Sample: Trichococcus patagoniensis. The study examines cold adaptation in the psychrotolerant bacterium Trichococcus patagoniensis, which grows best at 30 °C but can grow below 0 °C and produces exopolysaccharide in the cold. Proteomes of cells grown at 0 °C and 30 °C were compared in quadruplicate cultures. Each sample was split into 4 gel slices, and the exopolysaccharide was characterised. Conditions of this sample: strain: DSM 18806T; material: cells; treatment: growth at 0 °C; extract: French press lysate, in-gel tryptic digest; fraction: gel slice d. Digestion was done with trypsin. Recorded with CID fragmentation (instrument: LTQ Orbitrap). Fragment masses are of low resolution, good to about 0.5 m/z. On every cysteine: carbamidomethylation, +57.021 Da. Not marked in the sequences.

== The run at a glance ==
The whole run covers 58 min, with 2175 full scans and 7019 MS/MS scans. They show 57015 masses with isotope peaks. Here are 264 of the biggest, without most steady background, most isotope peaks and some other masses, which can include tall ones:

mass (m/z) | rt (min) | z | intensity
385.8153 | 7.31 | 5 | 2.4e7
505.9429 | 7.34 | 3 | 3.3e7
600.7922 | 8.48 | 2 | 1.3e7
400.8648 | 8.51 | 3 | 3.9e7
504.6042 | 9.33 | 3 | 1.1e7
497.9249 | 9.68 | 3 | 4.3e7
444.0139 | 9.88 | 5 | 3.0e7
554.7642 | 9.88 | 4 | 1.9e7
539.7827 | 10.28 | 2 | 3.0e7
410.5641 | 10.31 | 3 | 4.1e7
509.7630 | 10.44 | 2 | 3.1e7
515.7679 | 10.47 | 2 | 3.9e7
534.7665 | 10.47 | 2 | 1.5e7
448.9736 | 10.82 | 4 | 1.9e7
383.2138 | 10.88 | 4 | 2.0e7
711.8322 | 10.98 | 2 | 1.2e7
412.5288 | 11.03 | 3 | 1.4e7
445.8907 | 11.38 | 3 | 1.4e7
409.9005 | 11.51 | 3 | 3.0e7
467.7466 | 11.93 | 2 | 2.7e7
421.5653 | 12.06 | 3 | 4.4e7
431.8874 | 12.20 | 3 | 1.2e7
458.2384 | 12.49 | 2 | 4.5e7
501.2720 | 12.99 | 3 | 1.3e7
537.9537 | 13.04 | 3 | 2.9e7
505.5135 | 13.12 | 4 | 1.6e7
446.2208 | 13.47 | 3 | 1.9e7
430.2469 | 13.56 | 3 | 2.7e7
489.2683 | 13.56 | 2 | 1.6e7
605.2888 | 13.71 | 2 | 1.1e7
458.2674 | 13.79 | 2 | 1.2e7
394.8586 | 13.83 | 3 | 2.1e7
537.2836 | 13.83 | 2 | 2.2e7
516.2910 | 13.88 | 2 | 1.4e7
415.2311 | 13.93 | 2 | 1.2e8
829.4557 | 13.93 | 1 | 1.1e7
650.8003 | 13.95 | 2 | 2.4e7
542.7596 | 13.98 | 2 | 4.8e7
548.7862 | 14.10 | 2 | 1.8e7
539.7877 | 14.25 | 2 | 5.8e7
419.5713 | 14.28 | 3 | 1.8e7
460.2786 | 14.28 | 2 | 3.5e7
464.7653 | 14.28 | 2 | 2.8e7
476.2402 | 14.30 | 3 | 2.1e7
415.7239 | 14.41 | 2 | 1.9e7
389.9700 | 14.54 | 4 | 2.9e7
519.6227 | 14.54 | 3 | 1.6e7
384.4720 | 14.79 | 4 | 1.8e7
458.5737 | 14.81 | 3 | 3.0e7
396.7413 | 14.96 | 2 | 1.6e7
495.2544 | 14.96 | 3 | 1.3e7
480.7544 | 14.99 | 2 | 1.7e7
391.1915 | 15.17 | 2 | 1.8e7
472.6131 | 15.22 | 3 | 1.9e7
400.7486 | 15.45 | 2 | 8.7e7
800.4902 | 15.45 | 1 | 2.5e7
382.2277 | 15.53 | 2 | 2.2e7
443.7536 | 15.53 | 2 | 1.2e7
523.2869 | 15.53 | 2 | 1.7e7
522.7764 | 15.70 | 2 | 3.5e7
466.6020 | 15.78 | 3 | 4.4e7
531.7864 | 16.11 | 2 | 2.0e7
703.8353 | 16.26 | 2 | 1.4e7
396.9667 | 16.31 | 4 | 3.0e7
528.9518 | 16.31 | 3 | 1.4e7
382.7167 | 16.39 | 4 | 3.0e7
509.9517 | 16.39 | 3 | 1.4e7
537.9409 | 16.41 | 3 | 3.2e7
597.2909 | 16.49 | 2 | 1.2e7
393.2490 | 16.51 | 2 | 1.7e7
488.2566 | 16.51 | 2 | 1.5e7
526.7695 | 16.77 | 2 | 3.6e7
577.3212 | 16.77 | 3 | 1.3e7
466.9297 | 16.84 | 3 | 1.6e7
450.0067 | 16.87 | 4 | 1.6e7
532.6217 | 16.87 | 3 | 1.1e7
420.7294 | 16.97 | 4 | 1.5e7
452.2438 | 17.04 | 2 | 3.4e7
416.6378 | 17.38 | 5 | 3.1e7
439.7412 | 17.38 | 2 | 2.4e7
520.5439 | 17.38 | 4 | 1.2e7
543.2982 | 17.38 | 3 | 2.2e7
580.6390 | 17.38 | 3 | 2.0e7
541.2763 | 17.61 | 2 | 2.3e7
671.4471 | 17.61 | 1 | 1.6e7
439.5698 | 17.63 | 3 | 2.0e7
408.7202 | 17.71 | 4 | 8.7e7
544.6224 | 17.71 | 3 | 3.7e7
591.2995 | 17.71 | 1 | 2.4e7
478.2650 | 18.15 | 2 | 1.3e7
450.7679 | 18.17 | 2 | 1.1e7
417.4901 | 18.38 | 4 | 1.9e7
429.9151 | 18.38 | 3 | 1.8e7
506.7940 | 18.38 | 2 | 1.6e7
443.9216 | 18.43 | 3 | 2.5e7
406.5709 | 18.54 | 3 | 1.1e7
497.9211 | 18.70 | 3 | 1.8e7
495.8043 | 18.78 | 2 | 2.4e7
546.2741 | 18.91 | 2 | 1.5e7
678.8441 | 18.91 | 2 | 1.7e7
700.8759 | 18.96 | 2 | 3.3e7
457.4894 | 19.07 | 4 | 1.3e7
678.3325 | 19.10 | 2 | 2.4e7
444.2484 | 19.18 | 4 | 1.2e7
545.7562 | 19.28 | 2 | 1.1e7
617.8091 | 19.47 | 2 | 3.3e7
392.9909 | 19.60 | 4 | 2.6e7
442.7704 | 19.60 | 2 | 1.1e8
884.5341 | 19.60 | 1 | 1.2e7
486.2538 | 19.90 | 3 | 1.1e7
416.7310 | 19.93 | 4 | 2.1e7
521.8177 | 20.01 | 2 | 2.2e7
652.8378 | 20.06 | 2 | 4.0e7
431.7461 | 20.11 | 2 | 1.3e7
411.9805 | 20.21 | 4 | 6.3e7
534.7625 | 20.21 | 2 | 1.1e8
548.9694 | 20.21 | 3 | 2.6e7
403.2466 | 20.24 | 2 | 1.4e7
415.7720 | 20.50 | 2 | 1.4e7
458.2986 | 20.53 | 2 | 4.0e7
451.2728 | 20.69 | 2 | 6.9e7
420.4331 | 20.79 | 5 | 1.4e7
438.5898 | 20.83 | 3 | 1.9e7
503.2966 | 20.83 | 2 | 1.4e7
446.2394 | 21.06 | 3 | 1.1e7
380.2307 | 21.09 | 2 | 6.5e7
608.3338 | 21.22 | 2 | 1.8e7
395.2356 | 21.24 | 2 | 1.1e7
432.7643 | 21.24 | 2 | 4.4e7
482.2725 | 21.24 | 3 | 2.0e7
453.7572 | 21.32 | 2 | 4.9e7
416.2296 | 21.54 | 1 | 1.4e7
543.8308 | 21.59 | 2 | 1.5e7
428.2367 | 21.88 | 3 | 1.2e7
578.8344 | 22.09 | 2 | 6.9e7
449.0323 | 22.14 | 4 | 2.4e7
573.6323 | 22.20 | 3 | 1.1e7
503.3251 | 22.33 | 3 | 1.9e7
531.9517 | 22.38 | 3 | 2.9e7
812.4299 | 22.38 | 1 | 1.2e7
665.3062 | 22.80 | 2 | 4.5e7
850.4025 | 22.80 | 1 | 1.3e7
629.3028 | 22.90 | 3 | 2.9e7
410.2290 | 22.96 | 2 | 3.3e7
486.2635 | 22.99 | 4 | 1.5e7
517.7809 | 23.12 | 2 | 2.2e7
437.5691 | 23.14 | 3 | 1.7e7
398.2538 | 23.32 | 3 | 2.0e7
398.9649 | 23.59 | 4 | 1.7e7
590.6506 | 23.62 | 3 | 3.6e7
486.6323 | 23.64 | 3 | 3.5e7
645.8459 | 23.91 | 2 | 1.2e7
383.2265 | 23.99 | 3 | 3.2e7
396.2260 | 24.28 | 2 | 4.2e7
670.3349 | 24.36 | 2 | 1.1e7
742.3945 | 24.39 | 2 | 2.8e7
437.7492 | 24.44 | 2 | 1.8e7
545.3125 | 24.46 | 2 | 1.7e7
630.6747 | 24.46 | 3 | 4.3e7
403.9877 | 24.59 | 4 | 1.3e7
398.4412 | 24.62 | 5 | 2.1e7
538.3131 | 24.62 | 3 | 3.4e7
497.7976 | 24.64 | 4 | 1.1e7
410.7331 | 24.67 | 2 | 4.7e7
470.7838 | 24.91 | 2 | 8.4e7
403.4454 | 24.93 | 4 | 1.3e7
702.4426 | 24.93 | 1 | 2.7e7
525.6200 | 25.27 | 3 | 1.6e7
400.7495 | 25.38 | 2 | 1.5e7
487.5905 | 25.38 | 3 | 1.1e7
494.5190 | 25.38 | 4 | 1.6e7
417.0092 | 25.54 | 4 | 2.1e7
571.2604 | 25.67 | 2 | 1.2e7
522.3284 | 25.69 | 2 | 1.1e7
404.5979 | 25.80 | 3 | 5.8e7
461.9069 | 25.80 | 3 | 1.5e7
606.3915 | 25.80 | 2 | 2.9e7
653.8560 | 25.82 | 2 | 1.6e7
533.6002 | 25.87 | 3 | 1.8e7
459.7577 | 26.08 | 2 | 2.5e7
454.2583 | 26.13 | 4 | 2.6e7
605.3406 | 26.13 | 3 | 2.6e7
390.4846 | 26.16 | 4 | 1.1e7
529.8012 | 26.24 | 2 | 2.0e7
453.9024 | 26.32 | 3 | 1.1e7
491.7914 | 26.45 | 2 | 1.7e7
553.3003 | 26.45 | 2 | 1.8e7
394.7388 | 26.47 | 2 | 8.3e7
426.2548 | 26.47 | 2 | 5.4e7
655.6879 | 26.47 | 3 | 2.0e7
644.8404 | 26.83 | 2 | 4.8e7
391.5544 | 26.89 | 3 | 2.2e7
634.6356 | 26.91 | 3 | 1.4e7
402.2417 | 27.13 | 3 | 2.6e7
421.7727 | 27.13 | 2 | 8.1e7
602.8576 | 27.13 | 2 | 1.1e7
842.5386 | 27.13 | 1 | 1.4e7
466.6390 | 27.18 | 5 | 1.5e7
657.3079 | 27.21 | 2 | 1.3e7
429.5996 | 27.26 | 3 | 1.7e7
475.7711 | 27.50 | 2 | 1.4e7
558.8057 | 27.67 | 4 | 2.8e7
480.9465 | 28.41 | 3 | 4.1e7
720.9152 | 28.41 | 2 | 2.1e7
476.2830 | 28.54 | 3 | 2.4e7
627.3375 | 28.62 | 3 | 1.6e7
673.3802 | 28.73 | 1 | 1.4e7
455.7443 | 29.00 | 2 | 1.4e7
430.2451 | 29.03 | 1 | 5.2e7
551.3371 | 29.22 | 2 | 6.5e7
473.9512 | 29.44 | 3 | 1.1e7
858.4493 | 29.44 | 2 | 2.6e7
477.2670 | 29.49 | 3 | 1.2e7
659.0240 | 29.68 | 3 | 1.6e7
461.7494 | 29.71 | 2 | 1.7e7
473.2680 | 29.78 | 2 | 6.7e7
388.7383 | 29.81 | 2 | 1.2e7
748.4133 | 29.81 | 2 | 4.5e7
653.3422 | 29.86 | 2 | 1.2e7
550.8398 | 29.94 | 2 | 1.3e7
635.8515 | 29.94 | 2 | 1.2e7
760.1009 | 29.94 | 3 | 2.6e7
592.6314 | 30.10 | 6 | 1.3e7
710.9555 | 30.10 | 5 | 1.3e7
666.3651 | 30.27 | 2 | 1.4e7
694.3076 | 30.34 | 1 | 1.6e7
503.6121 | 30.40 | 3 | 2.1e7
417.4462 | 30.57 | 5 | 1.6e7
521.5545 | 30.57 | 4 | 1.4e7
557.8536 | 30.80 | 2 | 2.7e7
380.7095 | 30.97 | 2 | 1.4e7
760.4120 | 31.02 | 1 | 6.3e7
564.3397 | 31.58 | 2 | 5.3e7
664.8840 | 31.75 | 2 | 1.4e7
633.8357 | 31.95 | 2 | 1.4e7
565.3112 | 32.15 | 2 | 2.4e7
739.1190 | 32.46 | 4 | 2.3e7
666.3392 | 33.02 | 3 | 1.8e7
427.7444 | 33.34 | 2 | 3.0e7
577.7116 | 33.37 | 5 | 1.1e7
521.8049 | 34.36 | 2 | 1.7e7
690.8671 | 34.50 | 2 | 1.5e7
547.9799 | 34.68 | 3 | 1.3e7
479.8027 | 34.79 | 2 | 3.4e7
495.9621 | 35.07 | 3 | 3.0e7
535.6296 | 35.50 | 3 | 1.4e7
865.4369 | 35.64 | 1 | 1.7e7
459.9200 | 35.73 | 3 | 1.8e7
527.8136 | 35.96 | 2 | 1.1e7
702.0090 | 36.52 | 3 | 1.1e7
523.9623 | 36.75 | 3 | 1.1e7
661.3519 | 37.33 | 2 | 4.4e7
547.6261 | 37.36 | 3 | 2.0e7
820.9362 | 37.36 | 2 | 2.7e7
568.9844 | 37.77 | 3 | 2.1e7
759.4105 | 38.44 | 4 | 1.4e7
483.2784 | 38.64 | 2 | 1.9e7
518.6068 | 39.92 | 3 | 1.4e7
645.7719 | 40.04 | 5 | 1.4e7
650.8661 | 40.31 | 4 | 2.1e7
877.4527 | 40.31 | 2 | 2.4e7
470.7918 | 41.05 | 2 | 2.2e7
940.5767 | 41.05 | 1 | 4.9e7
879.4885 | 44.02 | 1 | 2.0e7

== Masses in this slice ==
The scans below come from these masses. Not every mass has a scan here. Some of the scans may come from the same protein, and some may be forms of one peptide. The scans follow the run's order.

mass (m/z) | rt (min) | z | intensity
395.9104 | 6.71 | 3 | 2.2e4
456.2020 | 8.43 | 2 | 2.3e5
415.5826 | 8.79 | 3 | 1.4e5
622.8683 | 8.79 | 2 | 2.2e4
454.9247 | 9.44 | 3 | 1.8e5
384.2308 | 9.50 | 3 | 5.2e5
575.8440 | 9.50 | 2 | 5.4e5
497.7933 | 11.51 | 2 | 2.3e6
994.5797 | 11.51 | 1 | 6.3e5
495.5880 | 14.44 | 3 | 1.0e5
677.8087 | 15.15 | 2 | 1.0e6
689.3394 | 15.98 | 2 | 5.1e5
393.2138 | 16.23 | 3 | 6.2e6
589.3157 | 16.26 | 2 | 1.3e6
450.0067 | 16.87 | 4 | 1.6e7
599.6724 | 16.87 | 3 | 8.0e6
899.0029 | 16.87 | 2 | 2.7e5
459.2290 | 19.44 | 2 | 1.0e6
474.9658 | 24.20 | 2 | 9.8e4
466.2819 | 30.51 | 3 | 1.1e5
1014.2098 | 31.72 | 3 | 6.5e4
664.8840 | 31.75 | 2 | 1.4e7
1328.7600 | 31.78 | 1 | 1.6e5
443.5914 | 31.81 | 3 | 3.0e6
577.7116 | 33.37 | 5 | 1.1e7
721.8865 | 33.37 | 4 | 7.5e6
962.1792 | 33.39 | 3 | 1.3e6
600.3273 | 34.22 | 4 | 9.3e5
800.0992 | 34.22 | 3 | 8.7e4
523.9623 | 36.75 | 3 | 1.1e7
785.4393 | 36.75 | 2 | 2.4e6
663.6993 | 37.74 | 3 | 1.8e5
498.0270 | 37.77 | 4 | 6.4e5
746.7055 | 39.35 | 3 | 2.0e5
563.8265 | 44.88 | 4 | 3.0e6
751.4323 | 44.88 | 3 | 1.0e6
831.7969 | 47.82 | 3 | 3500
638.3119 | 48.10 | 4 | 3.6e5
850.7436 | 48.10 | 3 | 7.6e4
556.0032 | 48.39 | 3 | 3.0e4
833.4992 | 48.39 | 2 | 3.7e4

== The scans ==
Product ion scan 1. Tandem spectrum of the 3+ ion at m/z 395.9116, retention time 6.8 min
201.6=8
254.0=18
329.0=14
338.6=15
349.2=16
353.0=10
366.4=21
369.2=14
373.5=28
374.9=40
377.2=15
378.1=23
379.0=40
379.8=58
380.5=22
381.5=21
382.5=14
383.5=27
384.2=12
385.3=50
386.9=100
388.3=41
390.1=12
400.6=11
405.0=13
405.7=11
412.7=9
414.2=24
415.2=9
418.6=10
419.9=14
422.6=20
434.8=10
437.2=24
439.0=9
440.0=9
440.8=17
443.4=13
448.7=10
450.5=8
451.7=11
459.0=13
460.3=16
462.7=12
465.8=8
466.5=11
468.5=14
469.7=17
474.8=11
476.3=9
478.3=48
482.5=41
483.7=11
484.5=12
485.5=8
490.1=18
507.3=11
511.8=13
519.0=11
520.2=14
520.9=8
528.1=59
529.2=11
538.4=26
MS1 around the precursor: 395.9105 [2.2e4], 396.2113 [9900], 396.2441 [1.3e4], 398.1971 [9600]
Possible sequences:
1. MVERKKPGLK | 0.35
Explained peaks: b6(2+) at 386.9; y4 at 414.2; y4+i at 415.2; y8(2+) at 478.3; y9(2+) at 528.1

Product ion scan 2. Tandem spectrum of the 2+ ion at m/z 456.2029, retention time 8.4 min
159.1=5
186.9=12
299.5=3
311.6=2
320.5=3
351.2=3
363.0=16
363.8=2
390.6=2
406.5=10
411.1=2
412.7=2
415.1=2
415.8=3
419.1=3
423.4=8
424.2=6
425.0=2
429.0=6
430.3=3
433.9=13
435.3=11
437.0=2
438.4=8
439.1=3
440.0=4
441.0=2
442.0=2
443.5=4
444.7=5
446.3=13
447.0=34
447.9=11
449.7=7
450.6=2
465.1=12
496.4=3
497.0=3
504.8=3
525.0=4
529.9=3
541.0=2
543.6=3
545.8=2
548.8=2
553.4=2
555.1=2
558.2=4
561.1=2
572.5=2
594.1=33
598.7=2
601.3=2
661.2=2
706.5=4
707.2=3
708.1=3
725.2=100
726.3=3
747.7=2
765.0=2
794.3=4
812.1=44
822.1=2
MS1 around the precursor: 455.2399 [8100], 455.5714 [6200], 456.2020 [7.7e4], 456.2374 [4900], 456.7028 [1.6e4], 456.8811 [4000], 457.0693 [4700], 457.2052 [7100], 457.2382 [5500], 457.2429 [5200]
Possible sequences:
1. VSMENGM(ox)K | 0.99
Explained peaks: a2 at 159.1; b2 at 186.9; y6(2+) at 363.0; y7(2+) at 406.5; a4 at 419.1; b4-H2O at 429.0; y4 at 465.1; b5 at 561.1; y5 at 594.1; y6-H2O at 707.2; y6 at 725.2; y6+i at 726.3; y7 at 812.1

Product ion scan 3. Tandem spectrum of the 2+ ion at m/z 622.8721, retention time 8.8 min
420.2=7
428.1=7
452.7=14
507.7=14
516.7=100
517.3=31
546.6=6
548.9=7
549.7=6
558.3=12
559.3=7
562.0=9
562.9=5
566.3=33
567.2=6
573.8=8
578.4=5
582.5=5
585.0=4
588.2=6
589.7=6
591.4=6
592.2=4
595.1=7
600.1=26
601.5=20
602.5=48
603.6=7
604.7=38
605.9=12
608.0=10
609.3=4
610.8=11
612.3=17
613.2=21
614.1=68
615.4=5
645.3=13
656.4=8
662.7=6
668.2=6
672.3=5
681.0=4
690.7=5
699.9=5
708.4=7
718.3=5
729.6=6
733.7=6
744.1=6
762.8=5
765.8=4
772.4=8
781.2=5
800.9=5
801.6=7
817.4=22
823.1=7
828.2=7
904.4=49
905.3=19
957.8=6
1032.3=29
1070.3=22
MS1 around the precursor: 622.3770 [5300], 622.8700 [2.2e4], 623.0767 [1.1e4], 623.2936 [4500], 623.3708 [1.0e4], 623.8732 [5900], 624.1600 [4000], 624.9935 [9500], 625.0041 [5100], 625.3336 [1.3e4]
Possible sequences:
1. IVKSGDASLAKR | 0.99
Explained peaks: b4 at 428.1; y9(2+) at 452.7; y10-H2O(2+) at 507.7; y10(2+) at 516.7; y11(2+) at 566.3; b6 at 600.1; p-H2O(2+) at 614.1; y6 at 645.3; y8 at 817.4; y9 at 904.4; y9+i at 905.3; y10 at 1032.3; b11 at 1070.3

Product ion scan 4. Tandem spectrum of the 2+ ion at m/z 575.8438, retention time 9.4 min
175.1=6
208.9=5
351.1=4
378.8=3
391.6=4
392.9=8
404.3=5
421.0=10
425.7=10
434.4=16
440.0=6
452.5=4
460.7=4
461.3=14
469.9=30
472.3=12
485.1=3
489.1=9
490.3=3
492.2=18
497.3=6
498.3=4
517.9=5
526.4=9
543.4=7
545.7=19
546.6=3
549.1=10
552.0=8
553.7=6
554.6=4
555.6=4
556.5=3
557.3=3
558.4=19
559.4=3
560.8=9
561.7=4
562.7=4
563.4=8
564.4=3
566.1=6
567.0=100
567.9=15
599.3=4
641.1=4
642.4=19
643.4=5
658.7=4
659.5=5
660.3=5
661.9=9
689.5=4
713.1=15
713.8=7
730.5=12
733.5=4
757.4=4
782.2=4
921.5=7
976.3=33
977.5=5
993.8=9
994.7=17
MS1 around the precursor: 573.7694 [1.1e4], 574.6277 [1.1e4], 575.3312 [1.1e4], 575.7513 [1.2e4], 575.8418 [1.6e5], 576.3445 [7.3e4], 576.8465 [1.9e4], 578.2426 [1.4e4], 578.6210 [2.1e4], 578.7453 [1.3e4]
Possible sequences:
1. VIAHAGIASRR | 0.99
Explained peaks: a4 at 392.9; b4 at 421.0; y8(2+) at 434.4; y9(2+) at 469.9; y4 at 489.1; b5 at 492.2; y10(2+) at 526.4; b6 at 549.1; p-H2O(2+) at 567.0; y6-H2O at 641.1; y7-NH3 at 713.1; b10 at 976.3; b10+i at 977.5

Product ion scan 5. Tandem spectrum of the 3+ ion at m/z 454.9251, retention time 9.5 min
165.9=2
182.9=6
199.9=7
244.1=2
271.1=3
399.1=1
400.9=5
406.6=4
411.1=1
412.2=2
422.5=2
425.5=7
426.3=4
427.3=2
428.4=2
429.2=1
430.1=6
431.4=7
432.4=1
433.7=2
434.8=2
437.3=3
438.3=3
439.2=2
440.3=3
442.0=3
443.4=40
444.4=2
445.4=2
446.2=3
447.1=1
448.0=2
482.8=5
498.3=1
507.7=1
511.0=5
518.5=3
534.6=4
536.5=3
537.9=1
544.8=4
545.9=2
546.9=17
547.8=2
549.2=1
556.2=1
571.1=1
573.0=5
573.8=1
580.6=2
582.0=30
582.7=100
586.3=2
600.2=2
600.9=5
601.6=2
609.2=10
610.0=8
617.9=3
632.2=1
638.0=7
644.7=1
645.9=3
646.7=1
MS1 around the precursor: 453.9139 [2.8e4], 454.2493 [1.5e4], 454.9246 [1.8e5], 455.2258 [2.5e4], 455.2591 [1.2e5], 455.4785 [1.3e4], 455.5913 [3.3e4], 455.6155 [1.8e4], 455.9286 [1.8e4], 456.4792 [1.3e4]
Possible sequences:
1. AQAQYIATGRRK | 0.99
Explained peaks: b3 at 271.1; y8(2+) at 482.8; y9(2+) at 546.9; y10(2+) at 582.7; b11(2+) at 609.2

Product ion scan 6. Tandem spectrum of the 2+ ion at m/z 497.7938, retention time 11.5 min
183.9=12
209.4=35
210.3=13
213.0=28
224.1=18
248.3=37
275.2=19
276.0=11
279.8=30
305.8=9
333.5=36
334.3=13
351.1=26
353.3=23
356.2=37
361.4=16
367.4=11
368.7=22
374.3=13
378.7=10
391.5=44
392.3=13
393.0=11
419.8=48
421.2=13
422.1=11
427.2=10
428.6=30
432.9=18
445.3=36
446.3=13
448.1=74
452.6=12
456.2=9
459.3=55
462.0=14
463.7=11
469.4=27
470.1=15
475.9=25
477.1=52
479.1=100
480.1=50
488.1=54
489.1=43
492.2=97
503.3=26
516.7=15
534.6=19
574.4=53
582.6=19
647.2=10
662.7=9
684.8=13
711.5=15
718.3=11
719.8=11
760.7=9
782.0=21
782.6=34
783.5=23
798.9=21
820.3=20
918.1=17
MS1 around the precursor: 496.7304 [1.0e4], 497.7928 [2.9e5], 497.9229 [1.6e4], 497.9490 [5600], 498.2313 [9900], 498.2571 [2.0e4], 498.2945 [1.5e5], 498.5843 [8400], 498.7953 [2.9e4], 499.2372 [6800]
Against scan 4, the neutral mass is about 156.10 Da lighter. Shared peaks include scan 4's b4 and b5. Shifted by that mass, divided by the ion's charge: scan 4's b10 to 820.3 (b9 here), y8(2+) to 356.2 (y7(2+) here).
Possible sequences:
1. VIAHAGIASR | 0.99
Explained peaks: y7(2+) at 356.2; b4 at 421.2; b5 at 492.2; y5 at 503.3; y6 at 574.4; y7 at 711.5; y8 at 782.6; b9 at 820.3

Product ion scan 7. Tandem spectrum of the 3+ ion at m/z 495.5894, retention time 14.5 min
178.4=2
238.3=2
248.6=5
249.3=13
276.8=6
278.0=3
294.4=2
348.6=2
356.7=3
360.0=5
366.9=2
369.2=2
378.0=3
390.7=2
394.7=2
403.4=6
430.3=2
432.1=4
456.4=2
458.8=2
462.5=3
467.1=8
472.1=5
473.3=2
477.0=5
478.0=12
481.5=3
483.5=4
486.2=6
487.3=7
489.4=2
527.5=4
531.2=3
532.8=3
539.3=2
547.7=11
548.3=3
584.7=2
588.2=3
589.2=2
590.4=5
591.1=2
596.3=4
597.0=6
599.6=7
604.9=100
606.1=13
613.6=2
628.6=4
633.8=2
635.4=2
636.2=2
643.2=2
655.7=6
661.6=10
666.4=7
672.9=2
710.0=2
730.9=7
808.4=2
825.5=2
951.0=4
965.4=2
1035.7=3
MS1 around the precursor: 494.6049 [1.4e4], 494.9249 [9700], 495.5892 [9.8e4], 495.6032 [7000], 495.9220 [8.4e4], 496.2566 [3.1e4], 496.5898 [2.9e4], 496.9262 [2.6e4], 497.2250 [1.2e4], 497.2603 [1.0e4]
Possible sequences:
1. YLNEGFSGGEKKR | 0.90
Explained peaks: a2 at 249.3; y9(2+) at 483.5; y10(2+) at 547.7; y11(2+) at 604.9; y12(2+) at 661.6; y9 at 965.4

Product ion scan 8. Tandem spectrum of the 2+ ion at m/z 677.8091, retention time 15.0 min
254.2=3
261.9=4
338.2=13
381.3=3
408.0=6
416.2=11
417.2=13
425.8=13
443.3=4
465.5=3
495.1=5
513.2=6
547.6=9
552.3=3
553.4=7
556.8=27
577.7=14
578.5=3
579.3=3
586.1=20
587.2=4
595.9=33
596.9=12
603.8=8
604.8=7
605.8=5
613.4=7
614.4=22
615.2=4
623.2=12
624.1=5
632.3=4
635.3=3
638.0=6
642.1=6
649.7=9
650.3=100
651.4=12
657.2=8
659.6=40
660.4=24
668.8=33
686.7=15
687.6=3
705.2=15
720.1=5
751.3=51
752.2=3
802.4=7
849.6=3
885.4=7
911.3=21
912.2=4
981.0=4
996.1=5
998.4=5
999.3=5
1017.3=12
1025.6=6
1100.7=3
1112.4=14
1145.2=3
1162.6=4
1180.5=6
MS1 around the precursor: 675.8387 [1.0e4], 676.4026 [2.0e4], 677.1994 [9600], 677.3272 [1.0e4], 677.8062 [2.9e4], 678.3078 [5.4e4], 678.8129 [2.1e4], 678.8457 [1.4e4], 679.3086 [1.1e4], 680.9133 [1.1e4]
Possible sequences:
1. ELSNCTPSQYR | 0.99
Explained peaks: y2 at 338.2; a4 at 416.2; y8(2+) at 513.2; y9-H2O(2+) at 547.6; y9(2+) at 556.8; b5-H2O at 586.1; y5-H2O at 632.3; y5 at 650.3; y5+i at 651.4; p-H2O(2+) at 668.8; b6 at 705.2; y6 at 751.3; y6+i at 752.2; y7 at 911.3; y7+i at 912.2; b9 at 1017.3; y9 at 1112.4; b10 at 1180.5

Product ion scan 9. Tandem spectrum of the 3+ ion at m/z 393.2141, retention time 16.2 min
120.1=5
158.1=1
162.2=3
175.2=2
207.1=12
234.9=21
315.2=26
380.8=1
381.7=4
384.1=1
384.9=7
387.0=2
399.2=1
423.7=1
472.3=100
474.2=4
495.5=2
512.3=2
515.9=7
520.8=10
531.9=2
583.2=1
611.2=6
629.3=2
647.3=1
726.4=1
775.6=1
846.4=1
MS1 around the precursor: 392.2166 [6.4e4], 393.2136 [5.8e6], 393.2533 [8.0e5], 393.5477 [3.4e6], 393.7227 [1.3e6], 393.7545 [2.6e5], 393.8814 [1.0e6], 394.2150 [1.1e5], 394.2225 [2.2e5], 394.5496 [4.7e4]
Possible sequences:
1. FSPAKEELTR | 0.99
Explained peaks: a2 at 207.1; b2 at 234.9; y8(2+) at 472.3; y9(2+) at 515.9; y5 at 647.3

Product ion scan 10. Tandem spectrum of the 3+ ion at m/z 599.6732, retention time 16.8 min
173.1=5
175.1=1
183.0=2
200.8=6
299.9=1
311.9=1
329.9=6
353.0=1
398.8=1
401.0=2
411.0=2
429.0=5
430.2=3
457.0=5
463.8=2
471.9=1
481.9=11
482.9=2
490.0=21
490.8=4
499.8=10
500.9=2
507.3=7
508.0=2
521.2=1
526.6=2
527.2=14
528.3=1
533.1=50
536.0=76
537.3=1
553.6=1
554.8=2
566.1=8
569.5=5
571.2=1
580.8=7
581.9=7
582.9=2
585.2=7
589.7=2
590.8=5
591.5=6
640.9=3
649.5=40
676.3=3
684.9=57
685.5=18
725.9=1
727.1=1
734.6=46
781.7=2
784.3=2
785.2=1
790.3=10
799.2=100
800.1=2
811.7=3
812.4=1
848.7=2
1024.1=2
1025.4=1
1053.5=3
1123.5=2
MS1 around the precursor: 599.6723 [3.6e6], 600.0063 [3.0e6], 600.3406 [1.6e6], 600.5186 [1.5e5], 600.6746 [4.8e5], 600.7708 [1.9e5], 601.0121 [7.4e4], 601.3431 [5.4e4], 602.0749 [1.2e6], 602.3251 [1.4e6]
Possible sequences:
1. TVEVAVKGPGSGREAAIR | 0.98
Explained peaks: b2 at 200.8; b3 at 329.9; a4 at 401.0; b4-H2O at 411.0; b4 at 429.0; b5-H2O at 481.9; b5-H2O+i at 482.9; y15(3+) at 490.0; b5 at 499.8; b5+i at 500.9; y10(2+) at 507.3; y11(2+) at 536.0; y17(3+) at 566.1; y12-H2O(2+) at 590.8; y13(2+) at 649.5; y14(2+) at 684.9; y15(2+) at 734.6; y16-NH3(2+) or y16-H2O(2+) at 790.3; y16(2+) at 799.2; b17(2+) at 811.7

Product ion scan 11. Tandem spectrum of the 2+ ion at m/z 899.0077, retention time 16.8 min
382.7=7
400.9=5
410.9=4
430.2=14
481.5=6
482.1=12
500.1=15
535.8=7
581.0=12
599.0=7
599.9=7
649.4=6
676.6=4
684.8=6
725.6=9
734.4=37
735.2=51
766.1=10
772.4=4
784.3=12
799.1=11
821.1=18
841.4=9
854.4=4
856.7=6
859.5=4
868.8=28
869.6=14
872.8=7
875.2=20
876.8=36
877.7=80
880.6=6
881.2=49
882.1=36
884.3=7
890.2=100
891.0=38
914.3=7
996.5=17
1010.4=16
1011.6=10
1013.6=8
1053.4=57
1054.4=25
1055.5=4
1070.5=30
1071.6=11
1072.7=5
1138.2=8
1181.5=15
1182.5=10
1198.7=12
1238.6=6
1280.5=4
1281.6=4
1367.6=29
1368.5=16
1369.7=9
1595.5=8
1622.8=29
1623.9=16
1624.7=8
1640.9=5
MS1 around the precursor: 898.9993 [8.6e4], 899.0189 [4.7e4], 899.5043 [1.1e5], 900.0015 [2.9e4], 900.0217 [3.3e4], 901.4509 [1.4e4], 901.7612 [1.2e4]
The same neutral mass as scan 10, at another charge and at about the same time. The peaks in common include scan 10's b5, y11(2+), y13(2+), y14(2+), y15(2+) and y16(2+).
Possible sequences:
1. TVEVAVKGPGSGREAAIR | 0.99
Explained peaks: a4 at 400.9; y4 at 430.2; b5-H2O at 482.1; b5 at 500.1; y11(2+) at 535.8; b6-H2O at 581.0; y13(2+) at 649.4; y14(2+) at 684.8; y15(2+) at 734.4; y7 at 772.4; b8 at 784.3; y16(2+) at 799.1; y8-H2O at 841.4; y8 at 859.5; b9 at 881.2; b9+i at 882.1; p-H2O(2+) at 890.2; y10-NH3 at 996.5; y10 at 1013.6; y11-NH3 at 1053.4; y11-NH3+i at 1054.4; y11 at 1070.5; y11+i at 1071.6; y12-NH3 at 1181.5; y12-NH3+i at 1182.5; y12 at 1198.7; b13 at 1238.6; y13-NH3 at 1280.5; y13-NH3+i at 1281.6; b14 at 1367.6; b17 at 1622.8; b17+i at 1623.9

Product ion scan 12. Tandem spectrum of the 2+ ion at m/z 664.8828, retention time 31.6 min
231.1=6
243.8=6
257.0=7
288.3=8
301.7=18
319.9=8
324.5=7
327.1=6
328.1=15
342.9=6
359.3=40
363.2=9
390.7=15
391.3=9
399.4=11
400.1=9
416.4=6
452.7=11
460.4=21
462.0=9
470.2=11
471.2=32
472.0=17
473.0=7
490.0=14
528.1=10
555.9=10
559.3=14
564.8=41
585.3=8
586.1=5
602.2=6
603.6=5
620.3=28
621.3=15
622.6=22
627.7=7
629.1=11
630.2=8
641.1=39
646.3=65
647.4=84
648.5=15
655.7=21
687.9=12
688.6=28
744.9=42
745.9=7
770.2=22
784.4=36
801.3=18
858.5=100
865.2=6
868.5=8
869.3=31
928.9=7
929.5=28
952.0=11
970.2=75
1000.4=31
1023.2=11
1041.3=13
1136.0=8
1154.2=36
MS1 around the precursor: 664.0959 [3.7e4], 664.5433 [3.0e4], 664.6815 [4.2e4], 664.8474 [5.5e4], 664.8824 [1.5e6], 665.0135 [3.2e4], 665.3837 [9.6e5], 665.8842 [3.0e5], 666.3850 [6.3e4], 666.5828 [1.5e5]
Possible sequences:
1. SLQAAGLEVTAIR | 0.99
Explained peaks: y2 at 288.3; y3 at 359.3; b4 at 400.1; y4 at 460.4; b5 at 471.2; b6 at 528.1; y5 at 559.3; y11(2+) at 564.8; b7 at 641.1; p-H2O(2+) at 655.7; b8 at 770.2; y7 at 801.3; y8 at 858.5; b9 at 869.3; y9 at 929.5; b10 at 970.2; y10 at 1000.4; b11 at 1041.3

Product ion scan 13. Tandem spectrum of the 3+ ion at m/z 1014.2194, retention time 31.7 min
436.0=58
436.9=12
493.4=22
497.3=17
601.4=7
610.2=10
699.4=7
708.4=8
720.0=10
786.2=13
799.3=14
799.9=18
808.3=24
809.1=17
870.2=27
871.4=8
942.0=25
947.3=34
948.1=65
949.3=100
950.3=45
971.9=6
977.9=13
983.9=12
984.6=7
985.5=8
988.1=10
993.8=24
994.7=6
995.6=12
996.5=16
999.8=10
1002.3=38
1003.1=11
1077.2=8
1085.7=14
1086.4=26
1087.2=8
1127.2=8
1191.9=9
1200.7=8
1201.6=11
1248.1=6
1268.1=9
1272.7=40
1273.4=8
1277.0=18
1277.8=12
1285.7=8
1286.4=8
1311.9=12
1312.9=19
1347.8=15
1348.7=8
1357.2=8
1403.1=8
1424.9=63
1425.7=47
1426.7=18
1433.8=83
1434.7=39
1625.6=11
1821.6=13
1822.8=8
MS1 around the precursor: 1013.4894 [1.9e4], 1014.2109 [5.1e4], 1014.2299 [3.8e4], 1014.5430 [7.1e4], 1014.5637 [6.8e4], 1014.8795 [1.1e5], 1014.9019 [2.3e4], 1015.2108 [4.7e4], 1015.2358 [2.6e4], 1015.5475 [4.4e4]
Possible sequences:
1. SLQAAGLEVTAIRDVTPVPHN(deam)GCRPPKR | 0.80
Explained peaks: y7(2+) at 436.0; y8(2+) at 493.4; y4 at 497.3; y10(2+) at 610.2; y12(2+) at 708.4; y14(2+) at 808.3; y7 at 870.2; y7+i at 871.4; y8 at 985.5; b21-H2O(2+) at 1077.2; b21(2+) or y19(2+) at 1086.4; y20-H2O(2+) at 1127.2; y21(2+) at 1200.7; y10-H2O at 1201.6; y22-H2O(2+) at 1248.1; b24(2+) at 1272.7; y23(2+) at 1285.7; y25-H2O(2+) at 1347.8; b27-H2O(2+) at 1424.9; b27(2+) at 1433.8

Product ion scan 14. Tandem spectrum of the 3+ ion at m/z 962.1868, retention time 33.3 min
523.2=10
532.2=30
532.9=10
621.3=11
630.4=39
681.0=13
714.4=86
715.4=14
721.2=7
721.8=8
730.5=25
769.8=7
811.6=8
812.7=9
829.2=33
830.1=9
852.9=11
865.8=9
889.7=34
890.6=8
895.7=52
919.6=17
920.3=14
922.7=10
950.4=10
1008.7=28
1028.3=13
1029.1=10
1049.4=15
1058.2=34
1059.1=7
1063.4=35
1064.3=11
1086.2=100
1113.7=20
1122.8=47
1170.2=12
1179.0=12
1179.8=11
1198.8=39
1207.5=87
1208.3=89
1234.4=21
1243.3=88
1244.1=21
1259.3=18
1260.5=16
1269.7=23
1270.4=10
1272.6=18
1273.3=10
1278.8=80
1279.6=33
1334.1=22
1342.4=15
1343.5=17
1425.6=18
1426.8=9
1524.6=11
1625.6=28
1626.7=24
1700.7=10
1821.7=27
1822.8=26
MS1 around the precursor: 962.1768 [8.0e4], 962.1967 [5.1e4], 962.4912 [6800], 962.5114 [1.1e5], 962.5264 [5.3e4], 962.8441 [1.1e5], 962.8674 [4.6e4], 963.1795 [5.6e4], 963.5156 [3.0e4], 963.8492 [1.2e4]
Possible sequences:
1. SLQAAGLEVTAIRDVTPVPHN(deam)GCRPPK | 0.98
Explained peaks: y9(2+) at 532.2; y11(2+) at 630.4; y12(2+) at 681.0; y6 at 714.4; y6+i at 715.4; y13-H2O(2+) at 721.2; y13(2+) at 730.5; y7 at 829.2; y7+i at 830.1; y24(3+) or b17-H2O(2+) at 852.9; y15(2+) at 865.8; y25(3+) at 895.7; y16(2+) at 922.7; y18(2+) at 1008.7; b20(2+) at 1028.3; y19(2+) at 1058.2; y9 at 1063.4; y9+i at 1064.3; b21(2+) at 1086.2; y20(2+) at 1122.8; y21-H2O(2+) at 1170.2; y21(2+) at 1179.0; y22(2+) at 1207.5; y23(2+) at 1243.3; y11 at 1259.3; y11+i at 1260.5; y24-H2O(2+) at 1269.7; b24(2+) at 1272.6; y24(2+) at 1278.8; y25(2+) or y12-H2O at 1342.4; y12-NH3 at 1343.5; b14 at 1425.6; b14+i at 1426.8; b15 at 1524.6; b16 at 1625.6; b16+i at 1626.7; b18 at 1821.7; b18+i at 1822.8

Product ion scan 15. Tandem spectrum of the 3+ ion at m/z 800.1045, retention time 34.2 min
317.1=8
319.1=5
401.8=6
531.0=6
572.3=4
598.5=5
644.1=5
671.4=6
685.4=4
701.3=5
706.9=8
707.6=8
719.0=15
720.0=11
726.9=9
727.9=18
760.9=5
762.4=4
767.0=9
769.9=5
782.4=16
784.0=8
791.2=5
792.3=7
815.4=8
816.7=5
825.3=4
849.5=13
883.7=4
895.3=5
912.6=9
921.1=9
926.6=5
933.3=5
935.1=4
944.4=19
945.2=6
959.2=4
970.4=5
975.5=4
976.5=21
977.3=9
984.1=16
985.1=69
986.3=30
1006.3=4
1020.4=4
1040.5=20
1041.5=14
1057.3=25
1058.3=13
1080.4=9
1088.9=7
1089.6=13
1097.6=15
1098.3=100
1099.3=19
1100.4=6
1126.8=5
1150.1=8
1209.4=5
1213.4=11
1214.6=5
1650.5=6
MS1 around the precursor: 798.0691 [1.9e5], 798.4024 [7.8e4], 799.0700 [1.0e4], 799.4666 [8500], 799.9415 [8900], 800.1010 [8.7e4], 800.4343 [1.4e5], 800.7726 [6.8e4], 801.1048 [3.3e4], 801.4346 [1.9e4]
Possible sequences:
1. VGCIPTRSDLNKLENGIVIDGK | 0.99
Explained peaks: y3 at 319.1; b12(2+) at 671.4; y7 at 701.3; y13(2+) at 706.9; b13-H2O(2+) at 719.0; b13(2+) at 727.9; y21(3+) at 767.0; b14(2+) at 792.3; y8 at 815.4; b15(2+) at 849.5; y9 at 944.4; y9+i at 945.2; y18-NH3(2+) or y18-H2O(2+) at 976.5; b18(2+) at 984.1; y18(2+) at 985.1; b19(2+) at 1040.5; y10 at 1057.3; y10+i at 1058.3; b20-H2O(2+) at 1088.9; b20(2+) at 1098.3; y21(2+) at 1150.1; b11 at 1213.4; b11+i at 1214.6

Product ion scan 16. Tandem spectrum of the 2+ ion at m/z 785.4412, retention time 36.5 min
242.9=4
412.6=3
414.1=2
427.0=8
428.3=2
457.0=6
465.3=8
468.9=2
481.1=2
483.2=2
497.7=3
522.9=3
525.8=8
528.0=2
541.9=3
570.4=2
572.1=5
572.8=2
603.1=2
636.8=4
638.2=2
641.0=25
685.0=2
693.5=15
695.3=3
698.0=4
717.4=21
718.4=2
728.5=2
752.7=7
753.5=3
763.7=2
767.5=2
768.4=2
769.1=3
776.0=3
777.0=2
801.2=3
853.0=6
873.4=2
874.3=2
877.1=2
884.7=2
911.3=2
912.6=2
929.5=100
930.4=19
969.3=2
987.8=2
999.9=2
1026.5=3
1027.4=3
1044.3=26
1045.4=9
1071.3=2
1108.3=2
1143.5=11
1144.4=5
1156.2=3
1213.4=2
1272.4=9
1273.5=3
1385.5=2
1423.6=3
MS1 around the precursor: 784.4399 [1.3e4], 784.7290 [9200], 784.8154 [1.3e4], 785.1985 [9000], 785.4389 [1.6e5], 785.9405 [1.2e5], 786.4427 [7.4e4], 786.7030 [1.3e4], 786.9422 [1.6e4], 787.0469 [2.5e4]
Possible sequences:
1. ALLEVDPDFRGPLK | 0.99
Explained peaks: y2-NH3 at 242.9; y4 at 414.1; b4 at 427.0; y8(2+) at 465.3; y10(2+) at 572.1; y11(2+) at 636.8; b6 at 641.0; y12(2+) at 693.5; y6 at 717.4; y6+i at 718.4; b8 at 853.0; y8 at 929.5; y8+i at 930.4; y9-NH3 at 1027.4; y9 at 1044.3; y9+i at 1045.4; y10 at 1143.5; y10+i at 1144.4; b10 at 1156.2; b11 at 1213.4; y11 at 1272.4; y11+i at 1273.5; y12 at 1385.5; b13 at 1423.6

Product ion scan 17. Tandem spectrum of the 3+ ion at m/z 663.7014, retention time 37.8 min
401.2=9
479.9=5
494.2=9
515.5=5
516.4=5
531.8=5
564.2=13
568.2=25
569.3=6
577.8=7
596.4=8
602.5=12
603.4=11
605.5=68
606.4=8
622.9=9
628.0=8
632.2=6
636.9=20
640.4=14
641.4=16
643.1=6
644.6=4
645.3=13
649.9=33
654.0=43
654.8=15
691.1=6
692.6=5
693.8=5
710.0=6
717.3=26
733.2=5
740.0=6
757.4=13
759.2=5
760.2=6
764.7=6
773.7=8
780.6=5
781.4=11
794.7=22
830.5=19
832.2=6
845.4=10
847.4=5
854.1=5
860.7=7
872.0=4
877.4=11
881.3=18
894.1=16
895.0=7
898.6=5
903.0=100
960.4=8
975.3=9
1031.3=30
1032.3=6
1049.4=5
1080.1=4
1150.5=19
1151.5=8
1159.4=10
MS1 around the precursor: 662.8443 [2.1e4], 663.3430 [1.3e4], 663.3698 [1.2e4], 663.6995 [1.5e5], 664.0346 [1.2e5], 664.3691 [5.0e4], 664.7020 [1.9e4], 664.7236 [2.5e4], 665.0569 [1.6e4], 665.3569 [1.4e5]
Possible sequences:
1. AIDEFDRLAKINSDIIR | 0.99
Explained peaks: y3 at 401.2; y8(2+) at 479.9; y14(3+) at 564.2; b15(3+) at 568.2; y15(3+) at 602.5; b11(2+) at 636.9; y11(2+) at 649.9; b6 at 691.1; b12(2+) at 693.8; y6 at 717.3; y13(2+) at 781.4; b14(2+) at 794.7; y7 at 830.5; y14(2+) at 845.4; b7 at 847.4; y15-H2O(2+) at 894.1; y15(2+) at 903.0; b8 at 960.4; b9 at 1031.3; b9+i at 1032.3; b10 at 1159.4

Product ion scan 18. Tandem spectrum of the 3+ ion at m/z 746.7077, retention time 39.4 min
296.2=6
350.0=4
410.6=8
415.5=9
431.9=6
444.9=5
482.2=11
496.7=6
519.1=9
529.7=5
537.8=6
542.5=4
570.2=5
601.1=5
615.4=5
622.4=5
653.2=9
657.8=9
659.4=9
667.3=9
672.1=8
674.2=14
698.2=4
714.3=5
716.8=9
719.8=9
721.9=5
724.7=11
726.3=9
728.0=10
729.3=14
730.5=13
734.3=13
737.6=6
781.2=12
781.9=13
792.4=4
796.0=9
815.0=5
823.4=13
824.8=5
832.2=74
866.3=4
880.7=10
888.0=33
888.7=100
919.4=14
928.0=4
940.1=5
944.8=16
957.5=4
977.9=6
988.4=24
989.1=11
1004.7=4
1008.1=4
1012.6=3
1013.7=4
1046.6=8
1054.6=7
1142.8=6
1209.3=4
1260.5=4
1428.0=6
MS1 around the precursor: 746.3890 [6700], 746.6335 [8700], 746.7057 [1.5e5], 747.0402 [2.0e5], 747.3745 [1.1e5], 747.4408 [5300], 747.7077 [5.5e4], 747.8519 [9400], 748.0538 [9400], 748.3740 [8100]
Possible sequences:
1. FDSILTDNGAEVIESKDWAK | 0.99
Explained peaks: b3 at 350.0; y4 at 519.1; y12-H2O(2+) at 657.8; b6-H2O or y18(3+) at 659.4; y12(2+) at 667.3; y6 at 734.3; y14(2+) at 781.9; b7 at 792.4; y15(2+) at 832.2; y16(2+) at 888.7; y17(2+) at 944.8; y18(2+) at 988.4

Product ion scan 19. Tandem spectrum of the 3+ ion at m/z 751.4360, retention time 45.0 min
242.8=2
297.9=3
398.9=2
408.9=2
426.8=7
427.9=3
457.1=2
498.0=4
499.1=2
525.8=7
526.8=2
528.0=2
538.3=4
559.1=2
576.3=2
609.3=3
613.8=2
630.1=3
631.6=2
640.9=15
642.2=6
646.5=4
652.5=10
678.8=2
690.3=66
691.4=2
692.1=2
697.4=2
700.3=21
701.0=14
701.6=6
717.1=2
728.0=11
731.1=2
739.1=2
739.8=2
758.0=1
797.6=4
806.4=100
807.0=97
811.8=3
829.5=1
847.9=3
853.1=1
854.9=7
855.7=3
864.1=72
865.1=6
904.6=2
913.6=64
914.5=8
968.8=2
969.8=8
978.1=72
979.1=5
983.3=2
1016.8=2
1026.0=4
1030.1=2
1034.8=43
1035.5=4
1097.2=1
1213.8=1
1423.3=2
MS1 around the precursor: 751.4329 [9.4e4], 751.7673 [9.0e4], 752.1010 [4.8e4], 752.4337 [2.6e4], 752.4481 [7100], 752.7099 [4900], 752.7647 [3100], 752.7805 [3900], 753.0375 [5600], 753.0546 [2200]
Relative to scan 16, the neutral mass is about 682.42 Da heavier. The peaks in common include that scan's b4, b6 and b13. Shifted by that mass, divided by the ion's charge: that scan's y8(2+) to 806.4 (y15(2+) here), y10(2+) to 913.6 (y17(2+) here), y11(2+) to 978.1 (y18(2+) here), y12(2+) to 1034.8 (y19(2+) here).
Possible sequences:
1. ALLEVDPDFRGPLKAAGLLTR | 0.99
Explained peaks: b3 at 297.9; b4-H2O at 408.9; b4 at 426.8; a5 at 498.0; b5 at 525.8; b5+i at 526.8; y17(3+) at 609.3; y6 at 630.1; b6 at 640.9; y18(3+) at 652.5; y13(2+) at 700.3; y7 at 701.0; y20(3+) at 728.0; y15(2+) at 806.4; b15(2+) at 811.8; y16(2+) at 864.1; y17(2+) at 913.6; y18(2+) at 978.1; y19(2+) at 1034.8; b13 at 1423.3

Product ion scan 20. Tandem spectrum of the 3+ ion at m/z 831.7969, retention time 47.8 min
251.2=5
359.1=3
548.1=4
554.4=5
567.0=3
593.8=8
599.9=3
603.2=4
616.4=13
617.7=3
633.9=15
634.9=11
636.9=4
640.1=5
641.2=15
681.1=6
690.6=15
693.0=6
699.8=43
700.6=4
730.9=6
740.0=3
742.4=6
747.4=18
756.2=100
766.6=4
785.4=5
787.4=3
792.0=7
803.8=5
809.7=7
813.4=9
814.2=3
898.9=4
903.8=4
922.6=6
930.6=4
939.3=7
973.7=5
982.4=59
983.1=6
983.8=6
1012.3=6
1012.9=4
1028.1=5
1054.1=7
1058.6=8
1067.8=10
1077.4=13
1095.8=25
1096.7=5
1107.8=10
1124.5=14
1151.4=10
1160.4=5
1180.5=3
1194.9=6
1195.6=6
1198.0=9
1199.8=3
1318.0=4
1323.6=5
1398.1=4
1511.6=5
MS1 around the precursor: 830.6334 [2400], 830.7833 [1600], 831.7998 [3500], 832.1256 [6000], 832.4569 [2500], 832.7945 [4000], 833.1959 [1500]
Possible sequences:
1. YM(ox)NQFKEAGITVIPVVASVALAR | 0.99
Explained peaks: y3 at 359.1; b10(2+) at 599.9; y6 at 616.4; b11-H2O(2+) at 641.2; y20(3+) at 690.6; b12(2+) at 699.8; b13-H2O(2+) at 747.4; b13(2+) at 756.2; b16(2+) at 903.8; y10 at 982.4; b18(2+) at 983.1; b20(2+) at 1067.8; y11 at 1095.8; y11+i at 1096.7; b21(2+) at 1124.5; b10-H2O at 1180.5; y12 at 1194.9; b13 at 1511.6

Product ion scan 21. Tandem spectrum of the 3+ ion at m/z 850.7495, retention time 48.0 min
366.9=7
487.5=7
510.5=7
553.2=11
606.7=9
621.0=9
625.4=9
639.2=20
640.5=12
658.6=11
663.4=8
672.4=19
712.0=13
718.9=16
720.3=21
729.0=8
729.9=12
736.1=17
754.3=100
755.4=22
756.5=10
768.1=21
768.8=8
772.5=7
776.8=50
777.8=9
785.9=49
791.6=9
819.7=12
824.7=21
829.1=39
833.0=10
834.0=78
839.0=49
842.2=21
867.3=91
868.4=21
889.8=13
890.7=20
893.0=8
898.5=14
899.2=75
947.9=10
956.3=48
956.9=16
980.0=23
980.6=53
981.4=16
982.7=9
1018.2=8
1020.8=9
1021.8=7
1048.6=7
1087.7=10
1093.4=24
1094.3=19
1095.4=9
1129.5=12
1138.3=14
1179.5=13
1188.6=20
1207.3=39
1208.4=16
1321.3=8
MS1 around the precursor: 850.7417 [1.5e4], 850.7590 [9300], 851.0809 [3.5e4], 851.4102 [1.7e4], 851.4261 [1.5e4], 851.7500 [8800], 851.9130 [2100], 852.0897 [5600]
Possible sequences:
1. HNDGEKETATFLNLLLDEM(ox)STR | 0.99
Explained peaks: b3 at 366.9; b5 at 553.2; b11-H2O(2+) at 606.7; y5 at 639.2; b12(2+) at 672.4; b13-H2O(2+) at 720.3; y6 at 754.3; y6+i at 755.4; b14-H2O(2+) at 776.8; b14(2+) at 785.9; y7 at 867.3; y7+i at 868.4; b16(2+) at 899.2; b17(2+) at 956.3; y8 at 980.6; y8+i at 981.4; b18(2+) at 1020.8; y9 at 1093.4; y9+i at 1094.3; b20(2+) at 1138.3; b21-H2O(2+) at 1179.5; b21(2+) at 1188.6; y21(2+) or y10 at 1207.3

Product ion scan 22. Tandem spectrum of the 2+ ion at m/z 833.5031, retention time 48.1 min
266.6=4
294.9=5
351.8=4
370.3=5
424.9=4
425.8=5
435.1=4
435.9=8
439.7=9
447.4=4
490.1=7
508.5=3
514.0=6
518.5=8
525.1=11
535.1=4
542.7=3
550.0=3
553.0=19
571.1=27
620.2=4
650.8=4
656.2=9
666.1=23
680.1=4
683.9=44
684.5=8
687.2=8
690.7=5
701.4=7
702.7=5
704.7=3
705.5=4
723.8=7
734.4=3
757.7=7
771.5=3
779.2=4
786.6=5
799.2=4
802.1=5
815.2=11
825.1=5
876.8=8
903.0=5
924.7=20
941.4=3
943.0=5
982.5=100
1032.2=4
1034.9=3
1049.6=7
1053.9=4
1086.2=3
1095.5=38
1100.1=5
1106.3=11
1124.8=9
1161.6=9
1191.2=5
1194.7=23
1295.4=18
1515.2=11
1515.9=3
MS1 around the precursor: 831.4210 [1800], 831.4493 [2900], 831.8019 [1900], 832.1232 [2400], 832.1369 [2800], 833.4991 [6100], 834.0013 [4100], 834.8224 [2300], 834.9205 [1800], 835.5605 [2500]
Compared with scan 20, the neutral mass is about 827.38 Da lighter. The peaks in common include scan 20's y10, y11 and y12. Shifted by that mass: scan 20's b13 to 683.9 (b7 here).
Possible sequences:
1. EAGITVIPVVASVALAR | 0.90
Explained peaks: b6-H2O at 553.0; b6 at 571.1; a7 at 656.2; b7-H2O at 666.1; b7 at 683.9; y7 at 687.2; y10 at 982.5; y11 at 1095.5; y12 at 1194.7; y13 at 1295.4

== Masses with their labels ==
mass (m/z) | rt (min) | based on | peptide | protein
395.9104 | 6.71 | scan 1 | MVERKKPGLK (only a guess) | rpsI, if the peptide is right
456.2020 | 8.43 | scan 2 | VSMENGM(ox)K | rpsK
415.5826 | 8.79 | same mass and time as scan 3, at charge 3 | IVKSGDASLAKR | Iron-regulated ABC transporter ATPase subunit SufC (A0A2T5IIU6)
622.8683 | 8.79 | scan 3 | IVKSGDASLAKR | Iron-regulated ABC transporter ATPase subunit SufC (A0A2T5IIU6)
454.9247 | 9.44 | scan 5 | AQAQYIATGRRK | rpsI
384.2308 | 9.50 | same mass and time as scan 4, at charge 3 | VIAHAGIASRR | Pseudouridine synthase (A0A2T5ILJ4)
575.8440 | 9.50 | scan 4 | VIAHAGIASRR | Pseudouridine synthase (A0A2T5ILJ4)
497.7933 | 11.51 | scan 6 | VIAHAGIASR | Pseudouridine synthase (A0A2T5ILJ4)
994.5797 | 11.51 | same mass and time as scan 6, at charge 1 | VIAHAGIASR | Pseudouridine synthase (A0A2T5ILJ4)
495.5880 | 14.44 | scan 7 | YLNEGFSGGEKKR | Iron-regulated ABC transporter ATPase subunit SufC (A0A2T5IIU6)
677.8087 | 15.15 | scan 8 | ELSNCTPSQYR | Helix-turn-helix protein (A0A2T5INV2)
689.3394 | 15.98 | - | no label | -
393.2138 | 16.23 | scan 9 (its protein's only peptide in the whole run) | FSPAKEELTR | Capsular polysaccharide biosynthesis protein CpsC (A0A2T5IQD2) (rests on one peptide)
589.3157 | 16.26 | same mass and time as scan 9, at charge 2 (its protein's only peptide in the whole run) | FSPAKEELTR | Capsular polysaccharide biosynthesis protein CpsC (A0A2T5IQD2) (rests on one peptide)
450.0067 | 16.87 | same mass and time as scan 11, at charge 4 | TVEVAVKGPGSGREAAIR | rpsK
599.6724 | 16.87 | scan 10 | TVEVAVKGPGSGREAAIR | rpsK
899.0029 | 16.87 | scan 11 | TVEVAVKGPGSGREAAIR | rpsK
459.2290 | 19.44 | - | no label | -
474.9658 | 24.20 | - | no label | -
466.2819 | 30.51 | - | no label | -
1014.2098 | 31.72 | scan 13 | SLQAAGLEVTAIRDVTPVPHN(deam)GCRPPKR (uncertain) | rpsK, if the peptide is right
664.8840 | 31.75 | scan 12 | SLQAAGLEVTAIR | rpsK
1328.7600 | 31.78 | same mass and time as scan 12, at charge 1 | SLQAAGLEVTAIR | rpsK
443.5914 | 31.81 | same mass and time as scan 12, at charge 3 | SLQAAGLEVTAIR | rpsK
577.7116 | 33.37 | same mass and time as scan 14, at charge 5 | SLQAAGLEVTAIRDVTPVPHN(deam)GCRPPK | rpsK
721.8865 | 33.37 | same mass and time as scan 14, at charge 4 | SLQAAGLEVTAIRDVTPVPHN(deam)GCRPPK | rpsK
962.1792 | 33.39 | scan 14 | SLQAAGLEVTAIRDVTPVPHN(deam)GCRPPK | rpsK
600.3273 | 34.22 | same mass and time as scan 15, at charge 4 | VGCIPTRSDLNKLENGIVIDGK | Pseudouridine synthase (A0A2T5ILJ4)
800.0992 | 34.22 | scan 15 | VGCIPTRSDLNKLENGIVIDGK | Pseudouridine synthase (A0A2T5ILJ4)
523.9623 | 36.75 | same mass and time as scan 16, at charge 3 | ALLEVDPDFRGPLK | rpsI
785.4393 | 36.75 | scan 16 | ALLEVDPDFRGPLK | rpsI
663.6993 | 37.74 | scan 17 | AIDEFDRLAKINSDIIR | rpsF
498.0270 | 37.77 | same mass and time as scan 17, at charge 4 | AIDEFDRLAKINSDIIR | rpsF
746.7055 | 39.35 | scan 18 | FDSILTDNGAEVIESKDWAK | rpsF
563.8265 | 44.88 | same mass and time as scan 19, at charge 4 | ALLEVDPDFRGPLKAAGLLTR | rpsI
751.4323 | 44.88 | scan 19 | ALLEVDPDFRGPLKAAGLLTR | rpsI
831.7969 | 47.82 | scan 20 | YM(ox)NQFKEAGITVIPVVASVALAR | Probable nitronate monooxygenase (A0A2T5IKH5)
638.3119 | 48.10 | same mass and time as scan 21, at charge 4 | HNDGEKETATFLNLLLDEM(ox)STR | Helix-turn-helix protein (A0A2T5INV2)
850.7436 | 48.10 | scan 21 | HNDGEKETATFLNLLLDEM(ox)STR | Helix-turn-helix protein (A0A2T5INV2)
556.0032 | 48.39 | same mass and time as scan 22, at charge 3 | EAGITVIPVVASVALAR | Probable nitronate monooxygenase (A0A2T5IKH5)
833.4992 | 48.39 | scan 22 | EAGITVIPVVASVALAR | Probable nitronate monooxygenase (A0A2T5IKH5)

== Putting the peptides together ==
- Scans 2, 10, 11, 12 and 14: 4 peptides of Small ribosomal subunit protein uS11 (rpsK, A0A2T5IP70). These scans cover residues 72-124 of its 128 residues. Scan 13 may belong here too.
- Scans 3 and 7: 2 peptides of Iron-regulated ABC transporter ATPase subunit SufC (C8U37_1126, A0A2T5IIU6). These scans cover residues 141-153 and 224-235 of its 257 residues.
- Scans 4, 6 and 15: 3 peptides of Pseudouridine synthase (C8U37_10762, A0A2T5ILJ4). These scans cover residues 7-17 and 135-156 of its 245 residues.
- Scans 5, 16 and 19: 3 peptides of Small ribosomal subunit protein uS9 (rpsI, A0A2T5IHG6). These scans cover residues 2-13 and 86-106 of its 130 residues. Scan 1 may belong here too.
- Scans 8 and 21: 2 peptides of Helix-turn-helix protein (C8U37_104135, A0A2T5INV2). These scans cover residues 108-129 and 255-265 of its 270 residues.
- Scans 17 and 18: 2 peptides of Small ribosomal subunit protein bS6 (rpsF, A0A2T5IIK8). These scans cover residues 26-45 and 72-88 of its 97 residues.
- Scans 20 and 22: 2 peptides of Probable nitronate monooxygenase (C8U37_10977, A0A2T5IKH5). These scans cover residues 102-124 of its 319 residues.